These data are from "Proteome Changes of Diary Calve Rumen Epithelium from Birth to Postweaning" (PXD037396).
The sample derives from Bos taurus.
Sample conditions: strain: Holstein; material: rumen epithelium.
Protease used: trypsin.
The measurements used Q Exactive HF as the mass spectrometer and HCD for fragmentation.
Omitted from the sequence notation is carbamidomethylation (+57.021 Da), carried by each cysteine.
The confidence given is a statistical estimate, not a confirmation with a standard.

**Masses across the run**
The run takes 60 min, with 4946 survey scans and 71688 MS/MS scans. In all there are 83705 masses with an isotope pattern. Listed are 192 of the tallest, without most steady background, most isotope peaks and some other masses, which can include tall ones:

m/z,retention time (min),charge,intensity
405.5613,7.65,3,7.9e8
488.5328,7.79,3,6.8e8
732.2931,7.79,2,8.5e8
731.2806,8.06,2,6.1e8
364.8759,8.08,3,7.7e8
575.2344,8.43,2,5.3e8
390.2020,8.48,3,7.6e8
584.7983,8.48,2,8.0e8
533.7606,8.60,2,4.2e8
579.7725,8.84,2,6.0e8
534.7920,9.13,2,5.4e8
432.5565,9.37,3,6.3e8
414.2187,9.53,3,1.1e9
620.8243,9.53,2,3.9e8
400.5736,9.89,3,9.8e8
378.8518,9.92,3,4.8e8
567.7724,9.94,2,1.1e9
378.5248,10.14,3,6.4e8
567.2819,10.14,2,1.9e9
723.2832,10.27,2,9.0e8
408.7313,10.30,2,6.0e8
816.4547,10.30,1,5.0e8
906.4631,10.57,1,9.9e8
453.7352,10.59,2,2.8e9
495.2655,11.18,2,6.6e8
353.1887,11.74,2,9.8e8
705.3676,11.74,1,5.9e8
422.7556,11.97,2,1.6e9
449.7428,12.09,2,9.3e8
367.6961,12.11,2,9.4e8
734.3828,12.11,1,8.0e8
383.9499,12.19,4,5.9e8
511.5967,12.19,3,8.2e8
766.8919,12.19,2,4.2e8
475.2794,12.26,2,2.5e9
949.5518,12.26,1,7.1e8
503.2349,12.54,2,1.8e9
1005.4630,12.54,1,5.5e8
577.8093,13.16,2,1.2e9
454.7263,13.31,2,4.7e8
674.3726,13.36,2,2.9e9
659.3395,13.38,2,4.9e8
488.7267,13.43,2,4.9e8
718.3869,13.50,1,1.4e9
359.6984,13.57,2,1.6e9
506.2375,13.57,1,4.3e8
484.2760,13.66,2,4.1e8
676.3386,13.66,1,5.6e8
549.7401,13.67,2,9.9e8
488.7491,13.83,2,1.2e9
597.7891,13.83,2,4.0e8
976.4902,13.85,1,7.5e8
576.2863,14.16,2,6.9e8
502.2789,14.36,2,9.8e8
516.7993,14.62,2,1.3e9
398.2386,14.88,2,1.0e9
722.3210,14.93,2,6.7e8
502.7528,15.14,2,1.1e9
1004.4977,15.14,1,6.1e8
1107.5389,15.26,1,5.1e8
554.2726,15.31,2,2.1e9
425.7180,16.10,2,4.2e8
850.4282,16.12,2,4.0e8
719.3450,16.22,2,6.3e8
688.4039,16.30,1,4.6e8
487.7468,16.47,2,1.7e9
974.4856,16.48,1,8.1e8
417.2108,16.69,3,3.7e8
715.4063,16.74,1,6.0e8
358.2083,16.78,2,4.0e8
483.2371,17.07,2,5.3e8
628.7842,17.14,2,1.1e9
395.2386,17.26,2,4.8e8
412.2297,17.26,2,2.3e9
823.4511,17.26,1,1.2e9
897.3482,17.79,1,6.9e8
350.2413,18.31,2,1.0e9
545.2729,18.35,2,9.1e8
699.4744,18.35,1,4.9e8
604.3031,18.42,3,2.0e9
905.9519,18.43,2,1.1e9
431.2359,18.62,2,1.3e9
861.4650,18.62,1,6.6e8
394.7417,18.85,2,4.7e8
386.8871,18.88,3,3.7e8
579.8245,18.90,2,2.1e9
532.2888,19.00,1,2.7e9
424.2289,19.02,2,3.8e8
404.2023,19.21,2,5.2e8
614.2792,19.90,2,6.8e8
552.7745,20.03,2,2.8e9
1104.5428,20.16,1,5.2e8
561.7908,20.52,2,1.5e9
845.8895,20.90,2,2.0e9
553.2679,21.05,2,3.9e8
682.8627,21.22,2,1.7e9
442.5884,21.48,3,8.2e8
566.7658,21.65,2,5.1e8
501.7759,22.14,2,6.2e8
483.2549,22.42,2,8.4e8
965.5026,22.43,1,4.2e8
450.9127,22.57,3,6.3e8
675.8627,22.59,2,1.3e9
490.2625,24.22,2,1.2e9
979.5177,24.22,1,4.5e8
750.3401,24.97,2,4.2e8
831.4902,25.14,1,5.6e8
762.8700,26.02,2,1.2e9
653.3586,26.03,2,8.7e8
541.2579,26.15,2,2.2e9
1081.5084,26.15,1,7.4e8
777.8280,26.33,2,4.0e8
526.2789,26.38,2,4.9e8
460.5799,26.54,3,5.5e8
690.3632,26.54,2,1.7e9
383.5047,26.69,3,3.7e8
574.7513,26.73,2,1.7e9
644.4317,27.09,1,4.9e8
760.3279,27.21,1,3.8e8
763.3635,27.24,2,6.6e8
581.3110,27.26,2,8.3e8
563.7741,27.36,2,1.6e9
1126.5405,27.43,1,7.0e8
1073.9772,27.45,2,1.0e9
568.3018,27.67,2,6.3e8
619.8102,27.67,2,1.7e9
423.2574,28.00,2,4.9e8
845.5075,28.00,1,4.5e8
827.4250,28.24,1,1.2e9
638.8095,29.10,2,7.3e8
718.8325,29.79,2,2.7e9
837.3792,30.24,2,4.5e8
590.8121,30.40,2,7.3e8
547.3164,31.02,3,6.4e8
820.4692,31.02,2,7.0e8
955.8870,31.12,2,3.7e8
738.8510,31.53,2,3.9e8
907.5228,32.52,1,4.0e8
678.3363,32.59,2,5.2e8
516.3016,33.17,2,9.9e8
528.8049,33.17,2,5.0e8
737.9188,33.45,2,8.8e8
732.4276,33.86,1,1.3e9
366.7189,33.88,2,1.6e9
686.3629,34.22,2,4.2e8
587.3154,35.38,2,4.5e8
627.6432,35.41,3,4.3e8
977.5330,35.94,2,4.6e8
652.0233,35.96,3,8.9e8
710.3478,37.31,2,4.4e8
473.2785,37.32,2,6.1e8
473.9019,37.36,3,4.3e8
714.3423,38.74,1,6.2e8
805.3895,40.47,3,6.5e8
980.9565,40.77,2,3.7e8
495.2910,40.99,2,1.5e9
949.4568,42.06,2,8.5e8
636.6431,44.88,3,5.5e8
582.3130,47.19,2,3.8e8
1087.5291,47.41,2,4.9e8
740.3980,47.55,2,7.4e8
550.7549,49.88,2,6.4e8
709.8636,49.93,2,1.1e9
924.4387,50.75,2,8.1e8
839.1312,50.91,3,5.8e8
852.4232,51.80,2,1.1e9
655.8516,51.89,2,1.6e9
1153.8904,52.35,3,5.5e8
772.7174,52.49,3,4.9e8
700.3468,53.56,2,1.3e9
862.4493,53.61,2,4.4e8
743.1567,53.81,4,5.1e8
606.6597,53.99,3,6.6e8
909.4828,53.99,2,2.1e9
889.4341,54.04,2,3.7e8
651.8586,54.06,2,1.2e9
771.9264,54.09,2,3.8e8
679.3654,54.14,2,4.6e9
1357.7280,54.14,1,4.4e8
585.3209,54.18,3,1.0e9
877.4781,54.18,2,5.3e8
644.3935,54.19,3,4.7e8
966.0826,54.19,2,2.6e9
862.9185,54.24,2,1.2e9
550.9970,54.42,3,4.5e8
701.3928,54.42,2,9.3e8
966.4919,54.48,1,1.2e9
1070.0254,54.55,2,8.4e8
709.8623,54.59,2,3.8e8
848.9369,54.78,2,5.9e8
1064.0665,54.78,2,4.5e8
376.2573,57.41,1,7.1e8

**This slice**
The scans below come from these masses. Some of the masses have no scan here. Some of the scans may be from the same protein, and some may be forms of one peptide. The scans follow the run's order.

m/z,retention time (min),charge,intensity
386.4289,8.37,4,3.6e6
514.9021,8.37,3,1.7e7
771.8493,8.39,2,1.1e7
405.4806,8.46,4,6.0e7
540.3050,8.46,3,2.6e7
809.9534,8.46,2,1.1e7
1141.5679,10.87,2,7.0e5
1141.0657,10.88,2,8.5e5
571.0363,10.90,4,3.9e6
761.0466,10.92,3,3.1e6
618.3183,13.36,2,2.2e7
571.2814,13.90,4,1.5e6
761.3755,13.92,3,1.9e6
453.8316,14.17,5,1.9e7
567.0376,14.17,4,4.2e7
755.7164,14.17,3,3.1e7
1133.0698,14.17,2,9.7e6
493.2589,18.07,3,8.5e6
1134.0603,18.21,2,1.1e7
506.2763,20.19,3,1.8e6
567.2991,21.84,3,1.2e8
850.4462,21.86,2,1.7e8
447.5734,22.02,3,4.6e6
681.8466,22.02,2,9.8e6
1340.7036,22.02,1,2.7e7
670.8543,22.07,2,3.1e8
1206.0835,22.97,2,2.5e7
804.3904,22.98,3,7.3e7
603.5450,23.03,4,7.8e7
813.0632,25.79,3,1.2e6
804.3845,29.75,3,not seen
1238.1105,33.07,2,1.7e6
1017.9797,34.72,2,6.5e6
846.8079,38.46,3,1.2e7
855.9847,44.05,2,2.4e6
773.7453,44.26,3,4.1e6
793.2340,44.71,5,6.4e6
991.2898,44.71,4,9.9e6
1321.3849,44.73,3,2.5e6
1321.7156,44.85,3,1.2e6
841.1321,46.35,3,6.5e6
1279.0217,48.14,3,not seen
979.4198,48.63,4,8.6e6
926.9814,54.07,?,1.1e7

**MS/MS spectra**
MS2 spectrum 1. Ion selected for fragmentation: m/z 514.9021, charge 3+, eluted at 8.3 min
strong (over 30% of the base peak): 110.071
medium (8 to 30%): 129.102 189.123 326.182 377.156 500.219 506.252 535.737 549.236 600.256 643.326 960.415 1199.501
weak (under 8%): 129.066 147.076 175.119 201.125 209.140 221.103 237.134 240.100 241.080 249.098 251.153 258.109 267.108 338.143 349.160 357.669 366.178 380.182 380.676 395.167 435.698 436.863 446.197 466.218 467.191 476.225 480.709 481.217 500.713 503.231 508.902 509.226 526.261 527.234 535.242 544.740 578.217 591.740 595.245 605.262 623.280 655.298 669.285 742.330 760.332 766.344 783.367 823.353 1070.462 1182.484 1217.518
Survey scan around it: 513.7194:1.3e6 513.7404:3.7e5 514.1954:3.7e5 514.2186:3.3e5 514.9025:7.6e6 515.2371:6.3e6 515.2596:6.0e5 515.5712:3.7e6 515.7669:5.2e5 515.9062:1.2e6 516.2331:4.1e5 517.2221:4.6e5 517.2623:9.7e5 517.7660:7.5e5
Assignments: 110.071 [imm H], 535.737 [b9-H2O++], 189.123 [y2+], 377.156 [b3-H2O+], 1199.501 [b10-H2O+], 500.219 [b8-H2O++], 600.256 [b10-H2O++], 326.182 [y3+], 605.262 [b5-H2O+], 395.167 [b3+], 655.298 [y6+], 1217.518 [b10+], 240.100 [b2-H2O+], 209.140 [internal-HV-CO], 742.330 [b6-H2O+], 237.134 [internal-HV], 476.225 [b4-H2O+], 526.261 [y5+], 267.108 [internal-EH], 509.226 [b8++], 500.713 [b8-NH3++], 544.740 [b9++], 623.280 [b5+], 380.676 [b6++], 503.231 [internal-HVEH], 258.109 [b2+], 249.098 [internal-EH-H2O], 760.332 [b6+], 669.285 [b11-NH3++], 241.080 [b2-NH3+], 366.178 [internal-HVE], 766.344 [y7-NH3+], 508.902 [parent-H2O+++], 338.143 [internal-AEH], 783.367 [y7+], 435.698 [b7-H2O++], 467.191 [internal-EAEH], 1070.462 [b9-H2O+]
Plausible peptides:
- EQHVEHQEAEHLG: 0.99
Protein: Involucrin (IVL, A0ABI0P6Q9)

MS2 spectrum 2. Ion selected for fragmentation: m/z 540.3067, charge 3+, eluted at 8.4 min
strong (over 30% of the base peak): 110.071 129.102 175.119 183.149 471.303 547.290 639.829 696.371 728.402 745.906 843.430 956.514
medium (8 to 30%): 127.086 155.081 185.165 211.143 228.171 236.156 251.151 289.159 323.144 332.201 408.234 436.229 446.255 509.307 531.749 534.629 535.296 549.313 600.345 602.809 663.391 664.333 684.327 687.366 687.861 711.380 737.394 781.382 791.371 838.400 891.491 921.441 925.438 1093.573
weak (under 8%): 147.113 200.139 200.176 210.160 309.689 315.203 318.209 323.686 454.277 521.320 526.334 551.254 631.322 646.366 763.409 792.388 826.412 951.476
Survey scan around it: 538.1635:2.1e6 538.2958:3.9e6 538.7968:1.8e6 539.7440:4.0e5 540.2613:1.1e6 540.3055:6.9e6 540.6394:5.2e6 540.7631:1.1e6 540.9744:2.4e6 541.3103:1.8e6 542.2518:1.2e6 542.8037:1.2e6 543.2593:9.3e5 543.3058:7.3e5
Assignments: 843.430 [y7+], 696.371 [y12++], 471.303 [y4+], 956.514 [y8+], 175.119 [y1+], 728.402 [y6+], 547.290 [y9++], 745.906 [y13++], 110.071 [imm H], 639.829 [y11++], 600.345 [y5+], 1093.573 [y9+], 687.861 [y12-NH3++], 663.391 [b6+], 436.229 [internal-LGQH], 534.629 [parent-NH3+++], 332.201 [b6++], 236.156 [y4++], 602.809 [y10-NH3++], 211.143 [b2-NH3+], 711.380 [y6-NH3+], 737.394 [y13-NH3++], 446.255 [b8++], 228.171 [b2+], 509.307 [b5-NH3+], 323.144 [internal-GQH], 687.366 [y12-H2O++], 251.151 [internal-HL], 210.160 [b2-H2O+], 200.139 [internal-AK], 454.277 [y4-NH3+], 526.334 [b5+], 323.686 [b6-NH3++], 200.176 [a2+], 646.366 [b6-NH3+], 631.322 [y11-NH3++]
Plausible peptides:
- KVLGQHLDQEPAKR: 0.99
Protein: Involucrin (IVL, A0ABI0P6Q9)

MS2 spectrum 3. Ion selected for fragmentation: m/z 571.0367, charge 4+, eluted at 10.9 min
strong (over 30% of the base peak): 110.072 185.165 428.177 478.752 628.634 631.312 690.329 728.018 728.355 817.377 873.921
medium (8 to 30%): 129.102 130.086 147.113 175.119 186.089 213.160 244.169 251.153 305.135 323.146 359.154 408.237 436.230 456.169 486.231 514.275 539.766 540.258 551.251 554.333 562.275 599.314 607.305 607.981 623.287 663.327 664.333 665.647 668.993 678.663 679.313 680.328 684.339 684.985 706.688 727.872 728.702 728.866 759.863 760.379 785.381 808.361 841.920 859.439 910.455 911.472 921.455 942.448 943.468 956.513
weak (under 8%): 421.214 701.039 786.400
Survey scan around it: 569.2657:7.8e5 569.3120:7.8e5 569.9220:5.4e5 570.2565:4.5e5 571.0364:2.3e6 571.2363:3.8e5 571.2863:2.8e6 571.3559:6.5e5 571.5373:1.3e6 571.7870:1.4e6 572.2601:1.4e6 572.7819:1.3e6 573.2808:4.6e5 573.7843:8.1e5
Assignments: 185.165 [a2+], 728.355 [y18+++ M+1], 690.329 [y17+++], 728.018 [y18+++], 631.312 [y10++], 628.634 [y15+++], 873.921 [y14++], 817.377 [y13++], 110.072 [imm H], 323.146 [internal-GQH], 942.448 [y15++], 841.920 [y14-CH4SO++], 785.381 [y13-CH4SO++], 599.314 [y10-CH4SO++], 129.102 [y1-H2O+], 213.160 [b2+], 147.113 [y1+], 436.230 [internal-LGQH], 551.251 [y4+], 910.455 [y15-CH4SO++], 759.863 [y12++], 921.455 [b16-NH3++], 130.086 [y1-NH3+], 421.214 [y10+++]
Plausible peptides:
- VLGQHLDQEPAKREEQM[Oxidation]EK: 0.99
Protein: Involucrin (IVL, A0ABI0P6Q9)

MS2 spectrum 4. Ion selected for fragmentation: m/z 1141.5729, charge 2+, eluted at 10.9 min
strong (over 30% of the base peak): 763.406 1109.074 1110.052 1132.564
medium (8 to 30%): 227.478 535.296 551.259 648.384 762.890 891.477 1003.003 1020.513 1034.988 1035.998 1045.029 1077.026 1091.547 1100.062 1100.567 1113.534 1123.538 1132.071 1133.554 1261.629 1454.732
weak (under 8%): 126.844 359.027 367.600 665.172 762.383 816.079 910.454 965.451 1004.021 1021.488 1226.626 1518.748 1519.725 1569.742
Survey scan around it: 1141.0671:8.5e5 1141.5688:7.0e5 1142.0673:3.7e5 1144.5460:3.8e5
Assignments: 1109.074 [parent-CH4SO++], 1132.564 [parent-NH3++], 763.406 [b7+], 1261.629 [y10+], 1020.513 [b9+], 535.296 [b5+], 648.384 [b6+], 1003.003 [y17-CH4SO++], 1034.988 [y17++], 1091.547 [y18++], 891.477 [b8+], 1132.071 [parent-H2O++], 1454.732 [y12-CH4SO+], 551.259 [y4+], 1518.748 [y12+], 965.451 [y7+]
Plausible peptides:
- VLGQHLDQEPAKREEQM[Oxidation]EK with an M+1 precursor: 0.95
Protein: Involucrin (IVL, A0ABI0P6Q9)

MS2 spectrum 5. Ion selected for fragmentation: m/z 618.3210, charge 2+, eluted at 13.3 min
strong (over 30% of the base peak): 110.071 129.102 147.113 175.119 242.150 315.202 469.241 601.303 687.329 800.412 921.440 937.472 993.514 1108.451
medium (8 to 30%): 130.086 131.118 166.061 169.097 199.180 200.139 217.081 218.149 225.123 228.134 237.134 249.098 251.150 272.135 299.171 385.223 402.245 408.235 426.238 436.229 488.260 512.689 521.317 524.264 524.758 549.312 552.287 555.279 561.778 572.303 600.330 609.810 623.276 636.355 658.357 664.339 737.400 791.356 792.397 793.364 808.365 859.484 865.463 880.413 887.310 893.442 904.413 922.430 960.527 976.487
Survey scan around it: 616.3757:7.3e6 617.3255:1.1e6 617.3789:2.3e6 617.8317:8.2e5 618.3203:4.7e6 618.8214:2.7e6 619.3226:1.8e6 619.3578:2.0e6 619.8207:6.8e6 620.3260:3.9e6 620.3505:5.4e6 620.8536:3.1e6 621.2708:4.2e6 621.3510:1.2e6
Assignments: 315.202 [y3+], 921.440 [b8+], 800.412 [y7+], 469.241 [y8++], 937.472 [y8+], 147.113 [y1+], 110.071 [imm H], 687.329 [y6+], 129.102 [y1-H2O+], 561.778 [y10++], 436.229 [b4+], 664.339 [b6+], 218.149 [y2+], 572.303 [y5+], 549.312 [b5+], 408.235 [a4+], 792.397 [b7+], 524.758 [y9-NH3++], 130.086 [y1-NH3+], 169.097 [internal-PA], 609.810 [parent-NH3++], 524.264 [y9-H2O++], 893.442 [a8+], 904.413 [b8-NH3+], 555.279 [y5-NH3+], 521.317 [a5+], 251.150 [internal-HL], 299.171 [b3+], 426.238 [y4-H2O+], 200.139 [y2-H2O+]
Plausible peptides:
- LGQHLDQEPAK: 0.99
Protein: Involucrin (IVL, A0ABI0P6Q9)

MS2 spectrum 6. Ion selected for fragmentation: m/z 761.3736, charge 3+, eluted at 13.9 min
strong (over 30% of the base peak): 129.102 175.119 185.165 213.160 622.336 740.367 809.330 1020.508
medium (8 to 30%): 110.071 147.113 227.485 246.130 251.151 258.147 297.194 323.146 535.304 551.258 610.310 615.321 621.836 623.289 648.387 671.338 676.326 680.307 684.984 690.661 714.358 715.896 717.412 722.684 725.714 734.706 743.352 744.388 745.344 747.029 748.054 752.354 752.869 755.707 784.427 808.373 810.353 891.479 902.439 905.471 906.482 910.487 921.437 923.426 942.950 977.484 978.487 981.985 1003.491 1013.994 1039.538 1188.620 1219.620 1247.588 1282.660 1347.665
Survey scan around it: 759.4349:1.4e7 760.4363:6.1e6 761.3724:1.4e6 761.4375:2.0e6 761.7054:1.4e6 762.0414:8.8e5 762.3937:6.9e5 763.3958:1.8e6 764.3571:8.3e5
Relative to scan 3, this peptide measures about 0.98 Da heavier. The peaks in common include scan 3's b2+, y1+ and y4+. Moved by the same mass, divided by the ion's charge: scan 3's y15++ to 942.950, y17+++ to 690.661.
Assignments: 185.165 [a2+], 1020.508 [b9+], 213.160 [b2+], 129.102 [y1-H2O+], 809.330 [y6+], 623.289 [y10-NH3++], 147.113 [y1+], 745.344 [y6-CH4SO+], 551.258 [y4+], 755.707 [parent-NH3+++], 110.071 [imm H], 680.307 [y5+], 258.147 [y2-H2O+], 1188.620 [b11+], 648.387 [b6+], 323.146 [internal-GQH], 891.479 [b8+], 1003.491 [b9-NH3+], 297.194 [internal-PAK], 535.304 [b5+], 690.661 [y17+++], 942.950 [y15++]
Plausible peptides:
- VLGQHLDQEPAKR[Deamidated]EEQM[Oxidation]EK: 0.85
Protein: Involucrin (IVL, A0ABI0P6Q9)

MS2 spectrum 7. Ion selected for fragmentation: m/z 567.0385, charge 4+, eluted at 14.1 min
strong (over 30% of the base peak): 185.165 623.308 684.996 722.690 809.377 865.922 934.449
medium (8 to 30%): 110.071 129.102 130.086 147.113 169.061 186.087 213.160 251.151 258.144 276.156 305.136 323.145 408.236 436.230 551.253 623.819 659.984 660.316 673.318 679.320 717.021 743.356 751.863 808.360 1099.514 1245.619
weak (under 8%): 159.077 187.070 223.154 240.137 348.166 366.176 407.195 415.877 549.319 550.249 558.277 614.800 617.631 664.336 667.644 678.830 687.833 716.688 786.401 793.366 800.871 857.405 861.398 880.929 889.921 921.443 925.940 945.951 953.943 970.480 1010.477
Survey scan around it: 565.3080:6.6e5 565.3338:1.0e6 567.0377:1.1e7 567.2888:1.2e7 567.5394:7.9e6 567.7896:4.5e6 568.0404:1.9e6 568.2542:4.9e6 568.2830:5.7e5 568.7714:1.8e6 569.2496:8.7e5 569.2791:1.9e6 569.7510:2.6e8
Compared with scan 3, this peptide measures about 15.99 Da lighter. Recurring here: that scan's b2+ and y1+. Moved by the same mass, divided by the ion's charge: that scan's y10++ to 623.308, y10+++ to 415.877, y12++ to 751.863, y13++ to 809.377, y14++ to 865.922.
Assignments: 623.308 [y10++], 185.165 [a2+], 684.996 [y17+++], 722.690 [y18+++], 809.377 [y13++], 865.922 [y14++], 934.449 [y15++], 110.071 [imm H], 323.145 [internal-GQH], 147.113 [y1+], 679.320 [y11-NH3++], 213.160 [b2+], 751.863 [y12++], 129.102 [y1-H2O+], 258.144 [y2-H2O+], 436.230 [internal-LGQH], 1245.619 [y10+], 743.356 [y12-NH3++], 276.156 [y2+], 186.087 [internal-GQ], 130.086 [y1-NH3+], 251.151 [internal-HL], 407.195 [y3+], 614.800 [y10-NH3++], 687.833 [y11++], 857.405 [y14-NH3++], 415.877 [y10+++], 800.871 [y13-NH3++], 925.940 [y15-NH3++], 223.154 [internal-HL-CO], 366.176 [internal-HLD], 678.830 [y11-H2O++]
Plausible peptides:
- VLGQHLDQEPAKREEQMEK: 0.99
Protein: Involucrin (IVL, A0ABI0P6Q9)

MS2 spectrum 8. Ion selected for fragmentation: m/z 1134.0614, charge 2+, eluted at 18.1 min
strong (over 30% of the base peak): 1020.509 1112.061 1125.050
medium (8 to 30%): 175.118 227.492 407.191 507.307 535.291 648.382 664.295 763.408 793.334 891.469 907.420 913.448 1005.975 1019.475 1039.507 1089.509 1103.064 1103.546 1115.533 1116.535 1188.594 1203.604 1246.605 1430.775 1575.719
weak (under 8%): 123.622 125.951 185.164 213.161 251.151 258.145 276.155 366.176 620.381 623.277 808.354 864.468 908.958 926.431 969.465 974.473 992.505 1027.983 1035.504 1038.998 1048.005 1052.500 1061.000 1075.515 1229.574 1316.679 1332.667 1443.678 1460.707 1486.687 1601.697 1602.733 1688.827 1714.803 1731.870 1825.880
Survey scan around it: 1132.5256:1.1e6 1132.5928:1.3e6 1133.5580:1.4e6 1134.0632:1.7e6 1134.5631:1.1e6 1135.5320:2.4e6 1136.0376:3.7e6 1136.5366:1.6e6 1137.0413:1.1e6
Assignments: 1125.050 [parent-NH3++], 1020.509 [b9+], 763.408 [b7+], 648.382 [b6+], 535.291 [b5+], 891.469 [b8+], 1246.605 [y10+], 407.191 [y3+], 1188.594 [b11+], 1229.574 [y10-NH3+], 258.145 [y2-H2O+], 1714.803 [y14-NH3+], 213.161 [b2+], 1316.679 [b12+], 926.431 [y15-NH3++], 1075.515 [y18-NH3++], 366.176 [internal-HLD], 276.155 [y2+], 1601.697 [y13-NH3+], 185.164 [a2+], 1486.687 [y12-NH3+]
Plausible peptides:
- VLGQHLDQEPAKREEQ[Deamidated]MEK with an M+1 precursor: 0.90
Protein: Involucrin (IVL, A0ABI0P6Q9)

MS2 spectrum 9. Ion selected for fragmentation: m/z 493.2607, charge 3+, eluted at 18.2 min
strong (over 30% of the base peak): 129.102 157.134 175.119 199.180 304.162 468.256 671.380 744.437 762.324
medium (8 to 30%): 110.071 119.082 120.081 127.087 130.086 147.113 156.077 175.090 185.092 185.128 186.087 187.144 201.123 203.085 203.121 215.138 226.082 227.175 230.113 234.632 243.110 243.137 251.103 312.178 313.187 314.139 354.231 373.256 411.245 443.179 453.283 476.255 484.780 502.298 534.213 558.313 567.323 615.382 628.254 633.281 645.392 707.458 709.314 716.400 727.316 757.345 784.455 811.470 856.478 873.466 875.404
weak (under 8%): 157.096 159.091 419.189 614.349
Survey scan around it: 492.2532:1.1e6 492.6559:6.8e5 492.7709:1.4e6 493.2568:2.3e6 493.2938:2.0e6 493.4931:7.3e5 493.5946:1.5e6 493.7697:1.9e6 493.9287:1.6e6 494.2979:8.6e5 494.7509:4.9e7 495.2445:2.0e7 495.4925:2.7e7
Assignments: 468.256 [y4+], 157.134 [a2+], 156.077 [y1+], 110.071 [imm H], 185.128 [b2+], 567.323 [y5+], 234.632 [y4++]
Plausible peptides:
- ALPSEEAGGVVPSKH: 0.55
Protein: Involucrin (IVL, A0ABI0P6Q9), if the peptide is right

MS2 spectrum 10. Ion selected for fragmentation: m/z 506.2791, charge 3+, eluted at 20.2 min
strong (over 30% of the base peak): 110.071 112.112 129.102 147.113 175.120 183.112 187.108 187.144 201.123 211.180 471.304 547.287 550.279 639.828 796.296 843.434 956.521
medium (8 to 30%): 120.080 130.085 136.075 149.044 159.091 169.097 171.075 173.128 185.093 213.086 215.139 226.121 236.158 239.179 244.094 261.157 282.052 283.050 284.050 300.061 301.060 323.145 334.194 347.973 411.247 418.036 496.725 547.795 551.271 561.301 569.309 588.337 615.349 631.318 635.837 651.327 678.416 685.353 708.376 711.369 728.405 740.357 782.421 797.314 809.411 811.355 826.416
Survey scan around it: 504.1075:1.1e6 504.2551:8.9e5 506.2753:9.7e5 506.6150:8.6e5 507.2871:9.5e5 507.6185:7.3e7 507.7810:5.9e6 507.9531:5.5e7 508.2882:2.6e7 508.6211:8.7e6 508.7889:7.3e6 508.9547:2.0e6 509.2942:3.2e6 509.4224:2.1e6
Against scan 2, this peptide measures about 102.08 Da lighter. Recurring here: scan 2's y1+, y4+, y4++, y6+, y7+, y8+, y9++ and y11++.
Assignments: 175.120 [y1+], 211.180 [a2+], 471.304 [y4+], 843.434 [y7+], 110.071 [imm H], 639.828 [y11++], 547.287 [y9++], 956.521 [y8+], 728.405 [y6+], 323.145 [internal-GQH], 239.179 [b2+], 236.158 [y4++], 826.416 [y7-NH3+], 631.318 [y11-NH3++], 711.369 [y6-NH3+]
Plausible peptides:
- [Delta:H(2)C(2)]-VLGQHLDQEPAKR: 0.80
Protein: Involucrin (IVL, A0ABI0P6Q9), if the peptide is right

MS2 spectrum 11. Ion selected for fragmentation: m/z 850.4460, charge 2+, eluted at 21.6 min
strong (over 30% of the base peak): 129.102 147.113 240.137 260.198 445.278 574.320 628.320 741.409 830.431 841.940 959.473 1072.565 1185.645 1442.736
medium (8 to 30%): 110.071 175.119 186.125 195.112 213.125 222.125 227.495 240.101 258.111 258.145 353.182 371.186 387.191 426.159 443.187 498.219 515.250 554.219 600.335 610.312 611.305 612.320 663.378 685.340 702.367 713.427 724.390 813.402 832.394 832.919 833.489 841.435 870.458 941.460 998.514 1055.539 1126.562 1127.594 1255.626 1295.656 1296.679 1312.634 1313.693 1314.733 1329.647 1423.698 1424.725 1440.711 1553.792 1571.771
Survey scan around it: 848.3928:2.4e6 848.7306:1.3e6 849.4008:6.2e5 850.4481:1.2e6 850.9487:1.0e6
Assignments: 1072.565 [y9+], 959.473 [y8+], 1185.645 [y10+], 445.278 [y4+], 129.102 [y1-H2O+], 260.198 [y2+], 1442.736 [y12+], 240.137 [b2-H2O+], 741.409 [b6+], 628.320 [b5+], 574.320 [y5+], 841.940 [parent-NH3++], 830.431 [y7+], 147.113 [y1+], 1313.693 [y11+], 813.402 [y7-NH3+], 1571.771 [y13+], 702.367 [y6+], 841.435 [parent-H2O++], 870.458 [b7+], 1440.711 [b12+], 498.219 [b4-NH3+], 1296.679 [y11-NH3+], 600.335 [a5+], 998.514 [b8+], 1255.626 [b10+], 611.305 [b5-NH3+], 387.191 [b3+], 515.250 [b4+], 724.390 [b6-NH3+], 685.340 [y6-NH3+], 1126.562 [b9+], 1553.792 [b13+], 1312.634 [b11+], 941.460 [y8-H2O+], 258.145 [b2+], 610.312 [b5-H2O+], 1055.539 [y9-NH3+], 1423.698 [b12-NH3+], 1424.725 [y12-H2O+], 443.187 [internal-QQEG]
Plausible peptides:
- KEEQLLEQQEGQLK: 0.99
Protein: Involucrin (IVL, A0ABI0P6Q9)

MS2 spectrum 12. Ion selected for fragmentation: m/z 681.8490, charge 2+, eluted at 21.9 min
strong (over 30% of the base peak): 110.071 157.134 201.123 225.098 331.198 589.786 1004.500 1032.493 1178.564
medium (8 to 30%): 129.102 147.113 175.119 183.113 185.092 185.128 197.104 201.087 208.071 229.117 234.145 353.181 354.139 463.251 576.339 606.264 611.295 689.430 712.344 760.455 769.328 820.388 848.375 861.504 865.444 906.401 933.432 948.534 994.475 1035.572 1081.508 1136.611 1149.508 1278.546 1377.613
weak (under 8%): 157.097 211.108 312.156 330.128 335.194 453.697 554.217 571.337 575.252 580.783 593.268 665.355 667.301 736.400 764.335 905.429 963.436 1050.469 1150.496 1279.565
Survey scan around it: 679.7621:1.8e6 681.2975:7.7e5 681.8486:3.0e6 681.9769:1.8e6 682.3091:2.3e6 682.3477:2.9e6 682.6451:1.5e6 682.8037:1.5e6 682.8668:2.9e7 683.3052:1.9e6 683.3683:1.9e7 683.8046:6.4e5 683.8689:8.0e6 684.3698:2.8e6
Assignments: nothing assigned
Plausible peptides: no reliable match

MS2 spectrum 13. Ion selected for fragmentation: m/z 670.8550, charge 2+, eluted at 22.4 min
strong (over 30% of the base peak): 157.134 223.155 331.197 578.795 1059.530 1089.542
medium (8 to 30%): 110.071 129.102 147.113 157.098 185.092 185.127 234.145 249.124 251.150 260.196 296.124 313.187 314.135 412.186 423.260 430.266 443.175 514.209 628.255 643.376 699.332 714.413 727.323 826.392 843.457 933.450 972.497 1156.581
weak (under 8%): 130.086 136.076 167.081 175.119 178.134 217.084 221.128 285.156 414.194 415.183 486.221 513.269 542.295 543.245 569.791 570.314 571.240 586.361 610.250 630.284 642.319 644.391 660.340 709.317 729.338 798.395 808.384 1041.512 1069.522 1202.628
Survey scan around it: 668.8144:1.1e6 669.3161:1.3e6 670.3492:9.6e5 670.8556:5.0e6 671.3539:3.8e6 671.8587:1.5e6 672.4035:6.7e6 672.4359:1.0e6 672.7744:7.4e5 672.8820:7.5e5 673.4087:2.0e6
Assignments: 331.197 [y3+], 578.795 [y12++], 157.134 [a2+], 1059.530 [y11+], 185.092 [internal-PS], 1156.581 [y12+], 643.376 [y7+], 443.175 [internal-PSEE], 972.497 [y10+], 714.413 [y8+], 147.113 [y1+], 843.457 [y9+], 157.098 [internal-GV], 430.266 [y4+], 234.145 [y2+], 296.124 [internal-PSE-H2O], 185.127 [b2+], 314.135 [internal-PSE], 313.187 [y3-H2O+], 129.102 [y1-H2O+], 167.081 [internal-PS-H2O], 1041.512 [y11-H2O+], 586.361 [y6+], 130.086 [y1-NH3+], 569.791 [y12-H2O++], 285.156 [internal-AGGV], 571.240 [internal-PSEEAG]
Plausible peptides:
- ALPSEEAGGVVPSK: 0.99
Protein: Involucrin (IVL, A0ABI0P6Q9)

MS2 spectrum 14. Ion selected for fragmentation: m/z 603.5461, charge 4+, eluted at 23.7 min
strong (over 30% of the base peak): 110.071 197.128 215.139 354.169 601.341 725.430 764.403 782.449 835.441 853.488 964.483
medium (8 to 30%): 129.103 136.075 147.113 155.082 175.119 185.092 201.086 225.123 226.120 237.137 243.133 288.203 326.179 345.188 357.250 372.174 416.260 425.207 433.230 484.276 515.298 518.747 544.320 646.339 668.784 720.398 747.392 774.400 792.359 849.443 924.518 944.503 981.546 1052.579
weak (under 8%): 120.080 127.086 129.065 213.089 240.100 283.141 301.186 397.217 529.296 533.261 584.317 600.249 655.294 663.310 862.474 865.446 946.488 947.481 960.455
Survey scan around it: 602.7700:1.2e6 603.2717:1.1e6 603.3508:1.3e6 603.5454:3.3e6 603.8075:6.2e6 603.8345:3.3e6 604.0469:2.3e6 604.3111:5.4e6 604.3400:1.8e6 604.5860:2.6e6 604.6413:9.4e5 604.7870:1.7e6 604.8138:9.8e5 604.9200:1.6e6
Assignments: 110.071 [imm H], 944.503 [y8+], 147.113 [y1+], 129.103 [y1-H2O+], 646.339 [y5+], 668.784 [b11-H2O++], 774.400 [y6+], 533.261 [y4+], 600.249 [b10-H2O++], 529.296 [y9++], 240.100 [b2-H2O+]
Plausible peptides:
- EQHVEHQEAEHLGLQLEQEK: 0.90
Protein: Involucrin (IVL, A0ABI0P6Q9)
Likely also present: EIEAYGQQLR, charge 2, m/z 603.81; its peaks: 175.119 [y1+], 243.133 [b2+], 288.203 [y2+], 372.174 [b3+], 416.260 [y3+], 544.320 [y4+], 601.341 [y5+], 764.403 [y6+], 835.441 [y7+], 964.483 [y8+]

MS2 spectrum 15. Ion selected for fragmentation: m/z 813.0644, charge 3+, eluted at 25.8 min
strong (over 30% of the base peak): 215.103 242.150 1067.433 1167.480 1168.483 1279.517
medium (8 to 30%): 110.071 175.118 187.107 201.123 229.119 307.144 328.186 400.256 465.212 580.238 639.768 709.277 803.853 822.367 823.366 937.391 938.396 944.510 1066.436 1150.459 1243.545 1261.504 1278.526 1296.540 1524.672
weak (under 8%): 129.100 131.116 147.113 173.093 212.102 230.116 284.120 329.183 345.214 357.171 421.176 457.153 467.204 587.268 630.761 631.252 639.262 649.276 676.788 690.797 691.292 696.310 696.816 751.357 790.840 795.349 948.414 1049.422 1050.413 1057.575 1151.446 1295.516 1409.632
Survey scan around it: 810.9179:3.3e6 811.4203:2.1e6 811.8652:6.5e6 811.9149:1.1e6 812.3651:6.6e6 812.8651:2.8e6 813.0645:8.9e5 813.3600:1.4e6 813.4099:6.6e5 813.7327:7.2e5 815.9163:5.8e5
Assignments: nothing assigned
Plausible peptides: unknown

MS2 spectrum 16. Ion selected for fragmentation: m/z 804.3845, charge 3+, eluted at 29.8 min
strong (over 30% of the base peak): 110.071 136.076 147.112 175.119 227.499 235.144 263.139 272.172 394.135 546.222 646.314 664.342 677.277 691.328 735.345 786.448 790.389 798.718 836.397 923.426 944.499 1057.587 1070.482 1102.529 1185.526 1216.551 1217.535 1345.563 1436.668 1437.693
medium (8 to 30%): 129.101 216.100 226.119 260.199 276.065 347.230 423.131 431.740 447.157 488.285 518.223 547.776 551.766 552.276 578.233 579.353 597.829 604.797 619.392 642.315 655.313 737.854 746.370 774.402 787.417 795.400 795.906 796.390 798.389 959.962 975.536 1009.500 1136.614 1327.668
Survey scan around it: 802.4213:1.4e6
Same neutral mass as scan 14, at another charge, but 6 min later. Shared peaks include that scan's y1+, y6+ and y8+.
Assignments: 110.071 [imm H], 944.499 [y8+], 1070.482 [b9-H2O+], 147.112 [y1+], 1217.535 [b10+], 1057.587 [y9+], 798.718 [parent-NH3+++], 129.101 [y1-H2O+], 774.402 [y6+], 798.389 [parent-H2O+++], 597.829 [y10++]
Plausible peptides:
- EQHVEHQEAEHLGLQLEQEK: 0.90
Protein: Involucrin (IVL, A0ABI0P6Q9)
Likely also present: VYCDFSTGETCIR, charge 2, m/z 804.35; its peaks: 175.119 [y1+], 263.139 [b2+], 735.345 [y6+], 836.397 [y7+], 923.426 [y8+], 1185.526 [y10+]

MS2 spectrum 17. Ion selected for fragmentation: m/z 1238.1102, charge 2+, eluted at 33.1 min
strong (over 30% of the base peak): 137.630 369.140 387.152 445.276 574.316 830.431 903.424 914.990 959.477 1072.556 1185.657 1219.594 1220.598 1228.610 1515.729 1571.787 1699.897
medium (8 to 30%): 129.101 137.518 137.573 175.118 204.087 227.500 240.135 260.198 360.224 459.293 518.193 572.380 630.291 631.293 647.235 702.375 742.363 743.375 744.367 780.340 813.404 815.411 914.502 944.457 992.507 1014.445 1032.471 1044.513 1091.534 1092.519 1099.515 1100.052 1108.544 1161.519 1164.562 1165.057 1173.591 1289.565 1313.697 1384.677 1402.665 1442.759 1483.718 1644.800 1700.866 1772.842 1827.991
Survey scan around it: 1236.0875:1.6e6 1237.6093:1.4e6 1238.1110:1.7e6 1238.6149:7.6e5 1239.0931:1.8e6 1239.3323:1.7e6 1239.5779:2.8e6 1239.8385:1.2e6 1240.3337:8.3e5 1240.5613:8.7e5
Assignments: 1228.610 [parent-H2O++], 1571.787 [y13+], 445.276 [y4+], 369.140 [b3-H2O+], 959.477 [y8+], 1072.556 [y9+], 1699.897 [y14+], 387.152 [b3+], 574.316 [y5+], 830.431 [y7+], 1515.729 [b12+], 1185.657 [y10+], 903.424 [b7+], 1108.544 [y18++], 1165.057 [b19++ M+1], 1402.665 [b11+], 1442.759 [y12+], 702.375 [y6+], 1161.519 [b9+], 813.404 [y7-NH3+], 914.502 [y15++], 1313.697 [y11+], 1032.471 [b8+], 1289.565 [b10+], 1644.800 [b13+], 1099.515 [b18-NH3++], 647.235 [b5+], 1100.052 [y18-NH3++], 1827.991 [y15+], 1014.445 [b8-H2O+], 518.193 [b4+], 260.198 [y2+], 129.101 [y1-H2O+], 1772.842 [b14+], 1164.562 [b19++]
Plausible peptides:
- EEQMEKKEEQLLEQQEGQLK with an M+1 precursor: 0.99
Protein: Involucrin (IVL, A0ABI0P6Q9)

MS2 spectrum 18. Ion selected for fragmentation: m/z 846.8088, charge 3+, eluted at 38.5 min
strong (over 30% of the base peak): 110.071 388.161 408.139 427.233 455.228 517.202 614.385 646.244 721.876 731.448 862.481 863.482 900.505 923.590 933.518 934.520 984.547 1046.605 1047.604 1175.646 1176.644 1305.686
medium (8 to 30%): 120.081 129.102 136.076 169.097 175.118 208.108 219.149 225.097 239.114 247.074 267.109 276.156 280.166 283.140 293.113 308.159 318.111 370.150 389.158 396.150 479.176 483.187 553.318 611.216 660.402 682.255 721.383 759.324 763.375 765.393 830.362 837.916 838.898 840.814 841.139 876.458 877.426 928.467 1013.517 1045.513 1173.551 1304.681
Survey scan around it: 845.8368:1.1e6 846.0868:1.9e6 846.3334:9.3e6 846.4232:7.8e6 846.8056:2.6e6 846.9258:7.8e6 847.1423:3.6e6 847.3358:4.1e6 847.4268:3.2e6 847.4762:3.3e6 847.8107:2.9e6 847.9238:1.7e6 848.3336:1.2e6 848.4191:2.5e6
Assignments: 110.071 [imm H], 900.505 [y16++], 984.547 [y18++], 614.385 [y5+], 923.590 [y8+], 455.228 [b4-NH3+], 841.139 [parent-NH3+++], 120.081 [imm F], 129.102 [y1-H2O+], 208.108 [b2-H2O+], 283.140 [internal-PGQ], 308.159 [b3-NH3+], 553.318 [b5-H2O+], 876.458 [b9-NH3+], 276.156 [y2+]
Plausible peptides:
- QPVFVPAPGQVQETHPVLPLKEK: 0.60
Protein: Involucrin (IVL, A0ABI0P6Q9), if the peptide is right
Likely also present: YSHEEIAMATVTALR, charge 2, m/z 846.42; its peaks: 175.118 [y1+], 388.161 [b3+], 517.202 [b4+], 646.244 [b5+], 660.402 [y6+], 759.324 [b6+], 830.362 [b7+], 862.481 [y8+], 933.518 [y9+], 1046.605 [y10+], 1175.646 [y11+], 1304.681 [y12+]

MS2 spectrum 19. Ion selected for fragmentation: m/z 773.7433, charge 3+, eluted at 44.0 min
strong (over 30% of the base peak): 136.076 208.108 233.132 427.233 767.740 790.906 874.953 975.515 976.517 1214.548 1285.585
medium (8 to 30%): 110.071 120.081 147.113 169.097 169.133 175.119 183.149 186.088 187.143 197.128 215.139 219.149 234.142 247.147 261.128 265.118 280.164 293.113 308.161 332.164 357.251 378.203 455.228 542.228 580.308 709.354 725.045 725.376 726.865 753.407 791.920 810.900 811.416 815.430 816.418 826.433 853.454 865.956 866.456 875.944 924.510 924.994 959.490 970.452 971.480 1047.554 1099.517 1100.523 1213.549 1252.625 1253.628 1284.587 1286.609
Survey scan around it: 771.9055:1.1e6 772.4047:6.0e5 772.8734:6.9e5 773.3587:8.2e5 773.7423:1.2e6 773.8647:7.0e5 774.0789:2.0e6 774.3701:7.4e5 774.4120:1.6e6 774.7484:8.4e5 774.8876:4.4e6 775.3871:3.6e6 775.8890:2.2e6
Assignments: 874.953 [y16++], 790.906 [y14++], 767.740 [parent-H2O+++], 208.108 [b2-H2O+], 120.081 [imm F], 357.251 [y3+], 455.228 [b4-NH3+], 147.113 [y1+], 1047.554 [y19++], 866.456 [y16-H2O++ M+1], 826.433 [y15++], 308.161 [b3-NH3+], 865.956 [y16-H2O++], 110.071 [imm H]
Plausible peptides:
- QPVFVPAPGQVQETHPVLPLK, carrying a calcium ion in place of two protons (+37.947 Da) at an undetermined site: 0.40
Protein: Involucrin (IVL, A0ABI0P6Q9), if the peptide is right

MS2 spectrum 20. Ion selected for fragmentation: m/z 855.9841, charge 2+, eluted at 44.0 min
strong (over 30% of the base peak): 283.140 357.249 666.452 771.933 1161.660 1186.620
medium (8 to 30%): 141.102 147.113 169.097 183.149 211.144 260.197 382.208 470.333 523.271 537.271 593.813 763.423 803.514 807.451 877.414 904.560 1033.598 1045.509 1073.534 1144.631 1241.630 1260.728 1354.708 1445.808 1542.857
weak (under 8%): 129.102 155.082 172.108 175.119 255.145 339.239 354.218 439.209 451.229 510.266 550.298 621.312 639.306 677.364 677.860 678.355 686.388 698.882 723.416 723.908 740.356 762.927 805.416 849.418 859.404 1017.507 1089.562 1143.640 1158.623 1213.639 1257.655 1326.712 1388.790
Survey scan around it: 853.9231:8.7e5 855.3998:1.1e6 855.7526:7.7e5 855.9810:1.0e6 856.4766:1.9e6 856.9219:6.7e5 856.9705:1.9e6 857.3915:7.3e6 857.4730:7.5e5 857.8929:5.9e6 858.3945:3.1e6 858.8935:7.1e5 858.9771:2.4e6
Assignments: 771.933 [y14++], 357.249 [y3+], 283.140 [internal-PGQ], 666.452 [y6+], 1161.660 [y10+], 1260.728 [y11+], 470.333 [y4+], 1354.708 [b13+], 169.097 [b2+], 1045.509 [b10+], 147.113 [y1+], 1033.598 [y9+], 1542.857 [y14+], 382.208 [internal-PGQV], 904.560 [y8+], 763.423 [y14-NH3++], 807.451 [y15++], 183.149 [internal-LP-CO], 211.144 [internal-LP], 141.102 [a2+], 1144.631 [y10-NH3+], 1241.630 [b12+], 1445.808 [y13+], 803.514 [y7+], 260.197 [y2+], 129.102 [y1-H2O+], 639.306 [internal-PGQVQE], 550.298 [b6+], 451.229 [b5+], 1143.640 [y10-H2O+], 510.266 [internal-PGQVQ], 762.927 [y14-H2O++], 1326.712 [a13+], 678.355 [b7+], 677.860 [b13++], 1017.507 [a10+], 339.239 [y3-H2O+], 686.388 [y12-NH3++], 621.312 [b12++], 1213.639 [a12+], 1388.790 [y12+], 155.082 [internal-PG]
Plausible peptides:
- PAPGQVQETHPVLPLK: 0.99
Protein: Involucrin (IVL, A0ABI0P6Q9)

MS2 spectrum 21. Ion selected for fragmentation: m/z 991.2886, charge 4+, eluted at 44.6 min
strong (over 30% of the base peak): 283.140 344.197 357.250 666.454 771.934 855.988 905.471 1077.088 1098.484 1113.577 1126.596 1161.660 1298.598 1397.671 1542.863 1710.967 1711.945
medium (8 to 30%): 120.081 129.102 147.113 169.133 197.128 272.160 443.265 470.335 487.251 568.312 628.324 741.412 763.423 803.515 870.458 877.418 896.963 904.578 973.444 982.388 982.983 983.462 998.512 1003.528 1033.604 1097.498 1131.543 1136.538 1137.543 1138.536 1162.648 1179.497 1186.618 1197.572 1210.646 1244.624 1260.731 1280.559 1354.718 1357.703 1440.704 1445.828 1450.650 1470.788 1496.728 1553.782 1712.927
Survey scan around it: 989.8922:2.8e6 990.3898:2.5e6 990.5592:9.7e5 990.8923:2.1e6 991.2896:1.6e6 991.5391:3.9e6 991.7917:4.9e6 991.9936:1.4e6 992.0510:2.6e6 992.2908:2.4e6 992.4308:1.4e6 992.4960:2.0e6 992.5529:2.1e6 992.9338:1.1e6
Compared with scan 20, the neutral mass is about 2251.17 Da heavier. Recurring here: that scan's y6+, y7+, y9+, y10+, y11+, y13+, y14+ and y14++.
Assignments: 771.934 [y14++], 357.250 [y3+], 905.471 [b15++], 1710.967 [y16+], 855.988 [y16++], 666.454 [y6+], 1542.863 [y14+], 344.197 [internal-PVF], 1161.660 [y10+], 283.140 [internal-PGQ], 1553.782 [b13+], 1210.646 [b21++], 741.412 [b6+], 628.324 [b5+], 443.265 [internal-PVFV], 147.113 [y1+], 129.102 [y1-H2O+], 1260.731 [y11+], 197.128 [internal-PV], 870.458 [b7+], 1003.528 [b17++], 896.963 [b15-NH3++], 1440.704 [b12+], 1033.604 [y9+], 998.512 [b8+], 470.335 [y4+], 1445.828 [y13+], 120.081 [imm F], 803.515 [y7+], 763.423 [y14-NH3++], 169.133 [internal-PV-CO]
Plausible peptides:
- KEEQLLEQQEGQLKQPVFVPAPGQVQETHPVLPLK: 0.99
Protein: Involucrin (IVL, A0ABI0P6Q9)

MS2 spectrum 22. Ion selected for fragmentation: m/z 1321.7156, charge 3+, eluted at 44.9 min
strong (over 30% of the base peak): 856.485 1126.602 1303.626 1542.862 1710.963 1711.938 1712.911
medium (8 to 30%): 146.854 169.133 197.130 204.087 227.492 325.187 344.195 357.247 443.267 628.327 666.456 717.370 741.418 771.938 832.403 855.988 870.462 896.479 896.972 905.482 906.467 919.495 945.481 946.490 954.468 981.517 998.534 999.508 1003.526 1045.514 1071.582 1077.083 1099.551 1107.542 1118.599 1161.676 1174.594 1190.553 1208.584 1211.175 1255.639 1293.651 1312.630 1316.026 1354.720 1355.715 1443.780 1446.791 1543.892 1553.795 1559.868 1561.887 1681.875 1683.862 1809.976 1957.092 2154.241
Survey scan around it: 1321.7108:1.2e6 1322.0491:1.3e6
Assignments: 1710.963 [y16+], 1542.862 [y14+], 1126.602 [b19++], 856.485 [y16++ M+1], 855.988 [y16++], 945.481 [b16-NH3++], 357.247 [y3+], 905.482 [b15++], 666.456 [y6+], 771.938 [y14++], 870.462 [b7+], 1312.630 [b11+], 1553.795 [b13+], 741.418 [b6+], 1003.526 [b17++], 1077.083 [b18++], 896.972 [b15-NH3++], 443.267 [internal-PVFV], 1255.639 [b10+], 1681.875 [b14+], 1957.092 [y18+], 628.327 [b5+], 896.479 [b15-H2O++], 1161.676 [y10+], 325.187 [internal-QPV], 998.534 [b8+]
Plausible peptides:
- KEEQLLEQQEGQLKQPVFVPAPGQVQETHPVLPLK with an M+1 precursor: 0.90
Protein: Involucrin (IVL, A0ABI0P6Q9)

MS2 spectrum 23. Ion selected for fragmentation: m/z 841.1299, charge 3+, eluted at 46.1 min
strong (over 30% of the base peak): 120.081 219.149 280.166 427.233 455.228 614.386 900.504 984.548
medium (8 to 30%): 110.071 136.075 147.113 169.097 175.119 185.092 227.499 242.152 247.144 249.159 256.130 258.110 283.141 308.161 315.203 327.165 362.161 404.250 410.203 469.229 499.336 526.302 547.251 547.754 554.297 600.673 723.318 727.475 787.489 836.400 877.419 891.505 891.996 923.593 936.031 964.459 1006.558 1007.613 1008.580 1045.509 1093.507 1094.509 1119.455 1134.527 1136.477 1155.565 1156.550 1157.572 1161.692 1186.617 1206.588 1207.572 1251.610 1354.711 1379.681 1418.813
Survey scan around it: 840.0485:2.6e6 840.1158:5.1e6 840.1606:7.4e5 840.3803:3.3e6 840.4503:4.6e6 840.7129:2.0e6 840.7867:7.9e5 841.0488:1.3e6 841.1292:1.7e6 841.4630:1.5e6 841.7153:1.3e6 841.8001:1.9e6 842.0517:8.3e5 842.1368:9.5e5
Assignments: 900.504 [y16++], 427.233 [a4+], 984.548 [y18++], 455.228 [b4+], 120.081 [imm F], 280.166 [a3+], 614.386 [y5+], 219.149 [internal-VF-CO], 923.593 [y8+], 258.110 [internal-QE], 283.141 [internal-PGQ], 110.071 [imm H], 169.097 [internal-PA], 308.161 [b3+], 247.144 [internal-VF], 526.302 [a5+], 1418.813 [y12+], 554.297 [b5+], 147.113 [y1+], 891.996 [y16-NH3++], 727.475 [y6+], 936.031 [y17++], 891.505 [y16-H2O++], 404.250 [y3+], 1161.692 [y10+]
Plausible peptides:
- [Gln->pyro-Glu]-QPVFVPAPGQVQETHPVLPLKEK: 0.99
Protein: Involucrin (IVL, A0ABI0P6Q9)

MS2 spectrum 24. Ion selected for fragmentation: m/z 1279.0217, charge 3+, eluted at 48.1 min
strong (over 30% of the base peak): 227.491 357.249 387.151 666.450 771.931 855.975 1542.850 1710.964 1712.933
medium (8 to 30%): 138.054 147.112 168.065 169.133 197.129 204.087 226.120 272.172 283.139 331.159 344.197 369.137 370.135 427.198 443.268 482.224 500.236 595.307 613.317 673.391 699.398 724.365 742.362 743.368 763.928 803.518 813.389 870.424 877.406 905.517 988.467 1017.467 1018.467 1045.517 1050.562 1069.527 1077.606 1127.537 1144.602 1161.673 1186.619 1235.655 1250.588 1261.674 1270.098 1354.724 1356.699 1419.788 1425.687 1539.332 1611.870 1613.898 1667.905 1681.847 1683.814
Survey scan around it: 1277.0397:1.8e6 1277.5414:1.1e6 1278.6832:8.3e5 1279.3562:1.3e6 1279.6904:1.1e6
Assignments: 1710.964 [y16+], 771.931 [y14++], 1542.850 [y14+], 855.975 [y16++], 387.151 [b3+], 357.249 [y3+], 666.450 [y6+], 369.137 [b3-H2O+], 482.224 [b4-H2O+], 500.236 [b4+], 1681.847 [b14+], 197.129 [internal-PV], 613.317 [b5+], 344.197 [internal-PVF], 1186.619 [b21-NH3++], 595.307 [b5-H2O+], 870.424 [b7+], 905.517 [y17++], 443.268 [internal-PVFV], 1161.673 [y10+], 147.112 [y1+], 1667.905 [y30++], 226.120 [internal-QP], 169.133 [internal-PV-CO], 743.368 [b6+ M+1], 1127.537 [b9+], 803.518 [y7+], 1613.898 [y15+], 742.362 [b6+], 724.365 [b6-H2O+], 283.139 [internal-PGQ], 1425.687 [b12+]
Plausible peptides:
- EEQLLEQQEGQLKQPVFVPAPGQVQETHPVLPLK with an M+1 precursor: 0.98
Protein: Involucrin (IVL, A0ABI0P6Q9)

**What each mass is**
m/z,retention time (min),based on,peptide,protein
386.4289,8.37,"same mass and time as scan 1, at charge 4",EQHVEHQEAEHLG,IVL
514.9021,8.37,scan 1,EQHVEHQEAEHLG,IVL
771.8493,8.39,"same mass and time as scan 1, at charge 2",EQHVEHQEAEHLG,IVL
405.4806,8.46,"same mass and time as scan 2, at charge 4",KVLGQHLDQEPAKR,IVL
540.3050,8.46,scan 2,KVLGQHLDQEPAKR,IVL
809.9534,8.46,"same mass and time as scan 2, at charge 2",KVLGQHLDQEPAKR,IVL
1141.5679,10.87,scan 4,VLGQHLDQEPAKREEQM[Oxidation]EK with an M+1 precursor,IVL
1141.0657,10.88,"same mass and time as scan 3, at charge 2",VLGQHLDQEPAKREEQM[Oxidation]EK,IVL
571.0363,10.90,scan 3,VLGQHLDQEPAKREEQM[Oxidation]EK,IVL
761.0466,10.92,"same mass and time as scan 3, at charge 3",VLGQHLDQEPAKREEQM[Oxidation]EK,IVL
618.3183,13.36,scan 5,LGQHLDQEPAK,IVL
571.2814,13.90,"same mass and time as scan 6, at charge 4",VLGQHLDQEPAKR[Deamidated]EEQM[Oxidation]EK,IVL
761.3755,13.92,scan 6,VLGQHLDQEPAKR[Deamidated]EEQM[Oxidation]EK,IVL
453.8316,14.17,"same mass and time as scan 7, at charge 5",VLGQHLDQEPAKREEQMEK,IVL
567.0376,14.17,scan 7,VLGQHLDQEPAKREEQMEK,IVL
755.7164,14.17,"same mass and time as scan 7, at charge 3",VLGQHLDQEPAKREEQMEK,IVL
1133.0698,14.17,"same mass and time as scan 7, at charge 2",VLGQHLDQEPAKREEQMEK,IVL
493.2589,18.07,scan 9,ALPSEEAGGVVPSKH (uncertain),"IVL, if the peptide is right"
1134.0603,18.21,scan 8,VLGQHLDQEPAKREEQ[Deamidated]MEK with an M+1 precursor,IVL
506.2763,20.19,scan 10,[Delta:H(2)C(2)]-VLGQHLDQEPAKR (uncertain),"IVL, if the peptide is right"
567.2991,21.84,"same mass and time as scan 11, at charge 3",KEEQLLEQQEGQLK,IVL
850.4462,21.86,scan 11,KEEQLLEQQEGQLK,IVL
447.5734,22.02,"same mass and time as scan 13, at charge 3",ALPSEEAGGVVPSK,IVL
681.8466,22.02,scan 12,not assigned,-
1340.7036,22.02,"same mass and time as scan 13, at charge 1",ALPSEEAGGVVPSK,IVL
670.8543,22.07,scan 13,ALPSEEAGGVVPSK,IVL
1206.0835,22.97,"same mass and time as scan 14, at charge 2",EQHVEHQEAEHLGLQLEQEK,IVL
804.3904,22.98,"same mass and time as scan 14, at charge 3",EQHVEHQEAEHLGLQLEQEK,IVL
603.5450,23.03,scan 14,EQHVEHQEAEHLGLQLEQEK,IVL
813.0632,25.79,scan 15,not assigned,-
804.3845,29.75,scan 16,EQHVEHQEAEHLGLQLEQEK,IVL
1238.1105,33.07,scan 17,EEQMEKKEEQLLEQQEGQLK with an M+1 precursor,IVL
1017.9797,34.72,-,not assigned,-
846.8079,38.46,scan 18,QPVFVPAPGQVQETHPVLPLKEK (uncertain),"IVL, if the peptide is right"
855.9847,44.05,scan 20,PAPGQVQETHPVLPLK,IVL
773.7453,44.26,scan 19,"QPVFVPAPGQVQETHPVLPLK, carrying a calcium ion in place of two protons (+37.947 Da) at an undetermined site (only a guess)","IVL, if the peptide is right"
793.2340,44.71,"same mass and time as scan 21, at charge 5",KEEQLLEQQEGQLKQPVFVPAPGQVQETHPVLPLK,IVL
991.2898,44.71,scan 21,KEEQLLEQQEGQLKQPVFVPAPGQVQETHPVLPLK,IVL
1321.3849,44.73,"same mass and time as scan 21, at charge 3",KEEQLLEQQEGQLKQPVFVPAPGQVQETHPVLPLK,IVL
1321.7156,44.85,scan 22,KEEQLLEQQEGQLKQPVFVPAPGQVQETHPVLPLK with an M+1 precursor,IVL
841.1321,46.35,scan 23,[Gln->pyro-Glu]-QPVFVPAPGQVQETHPVLPLKEK,IVL
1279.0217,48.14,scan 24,EEQLLEQQEGQLKQPVFVPAPGQVQETHPVLPLK with an M+1 precursor,IVL
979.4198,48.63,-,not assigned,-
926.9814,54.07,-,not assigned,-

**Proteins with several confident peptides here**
- Scans 1, 2, 3, 4, 5, 6, 7, 8, 11, 13, 14, 16, 17, 20, 21, 22, 23 and 24: 12 peptides of Involucrin (IVL, A0ABI0P6Q9). These scans cover residues 315-334 and 350-420 of its 422 residues. Scans 9, 10, 18 and 19 may belong here too.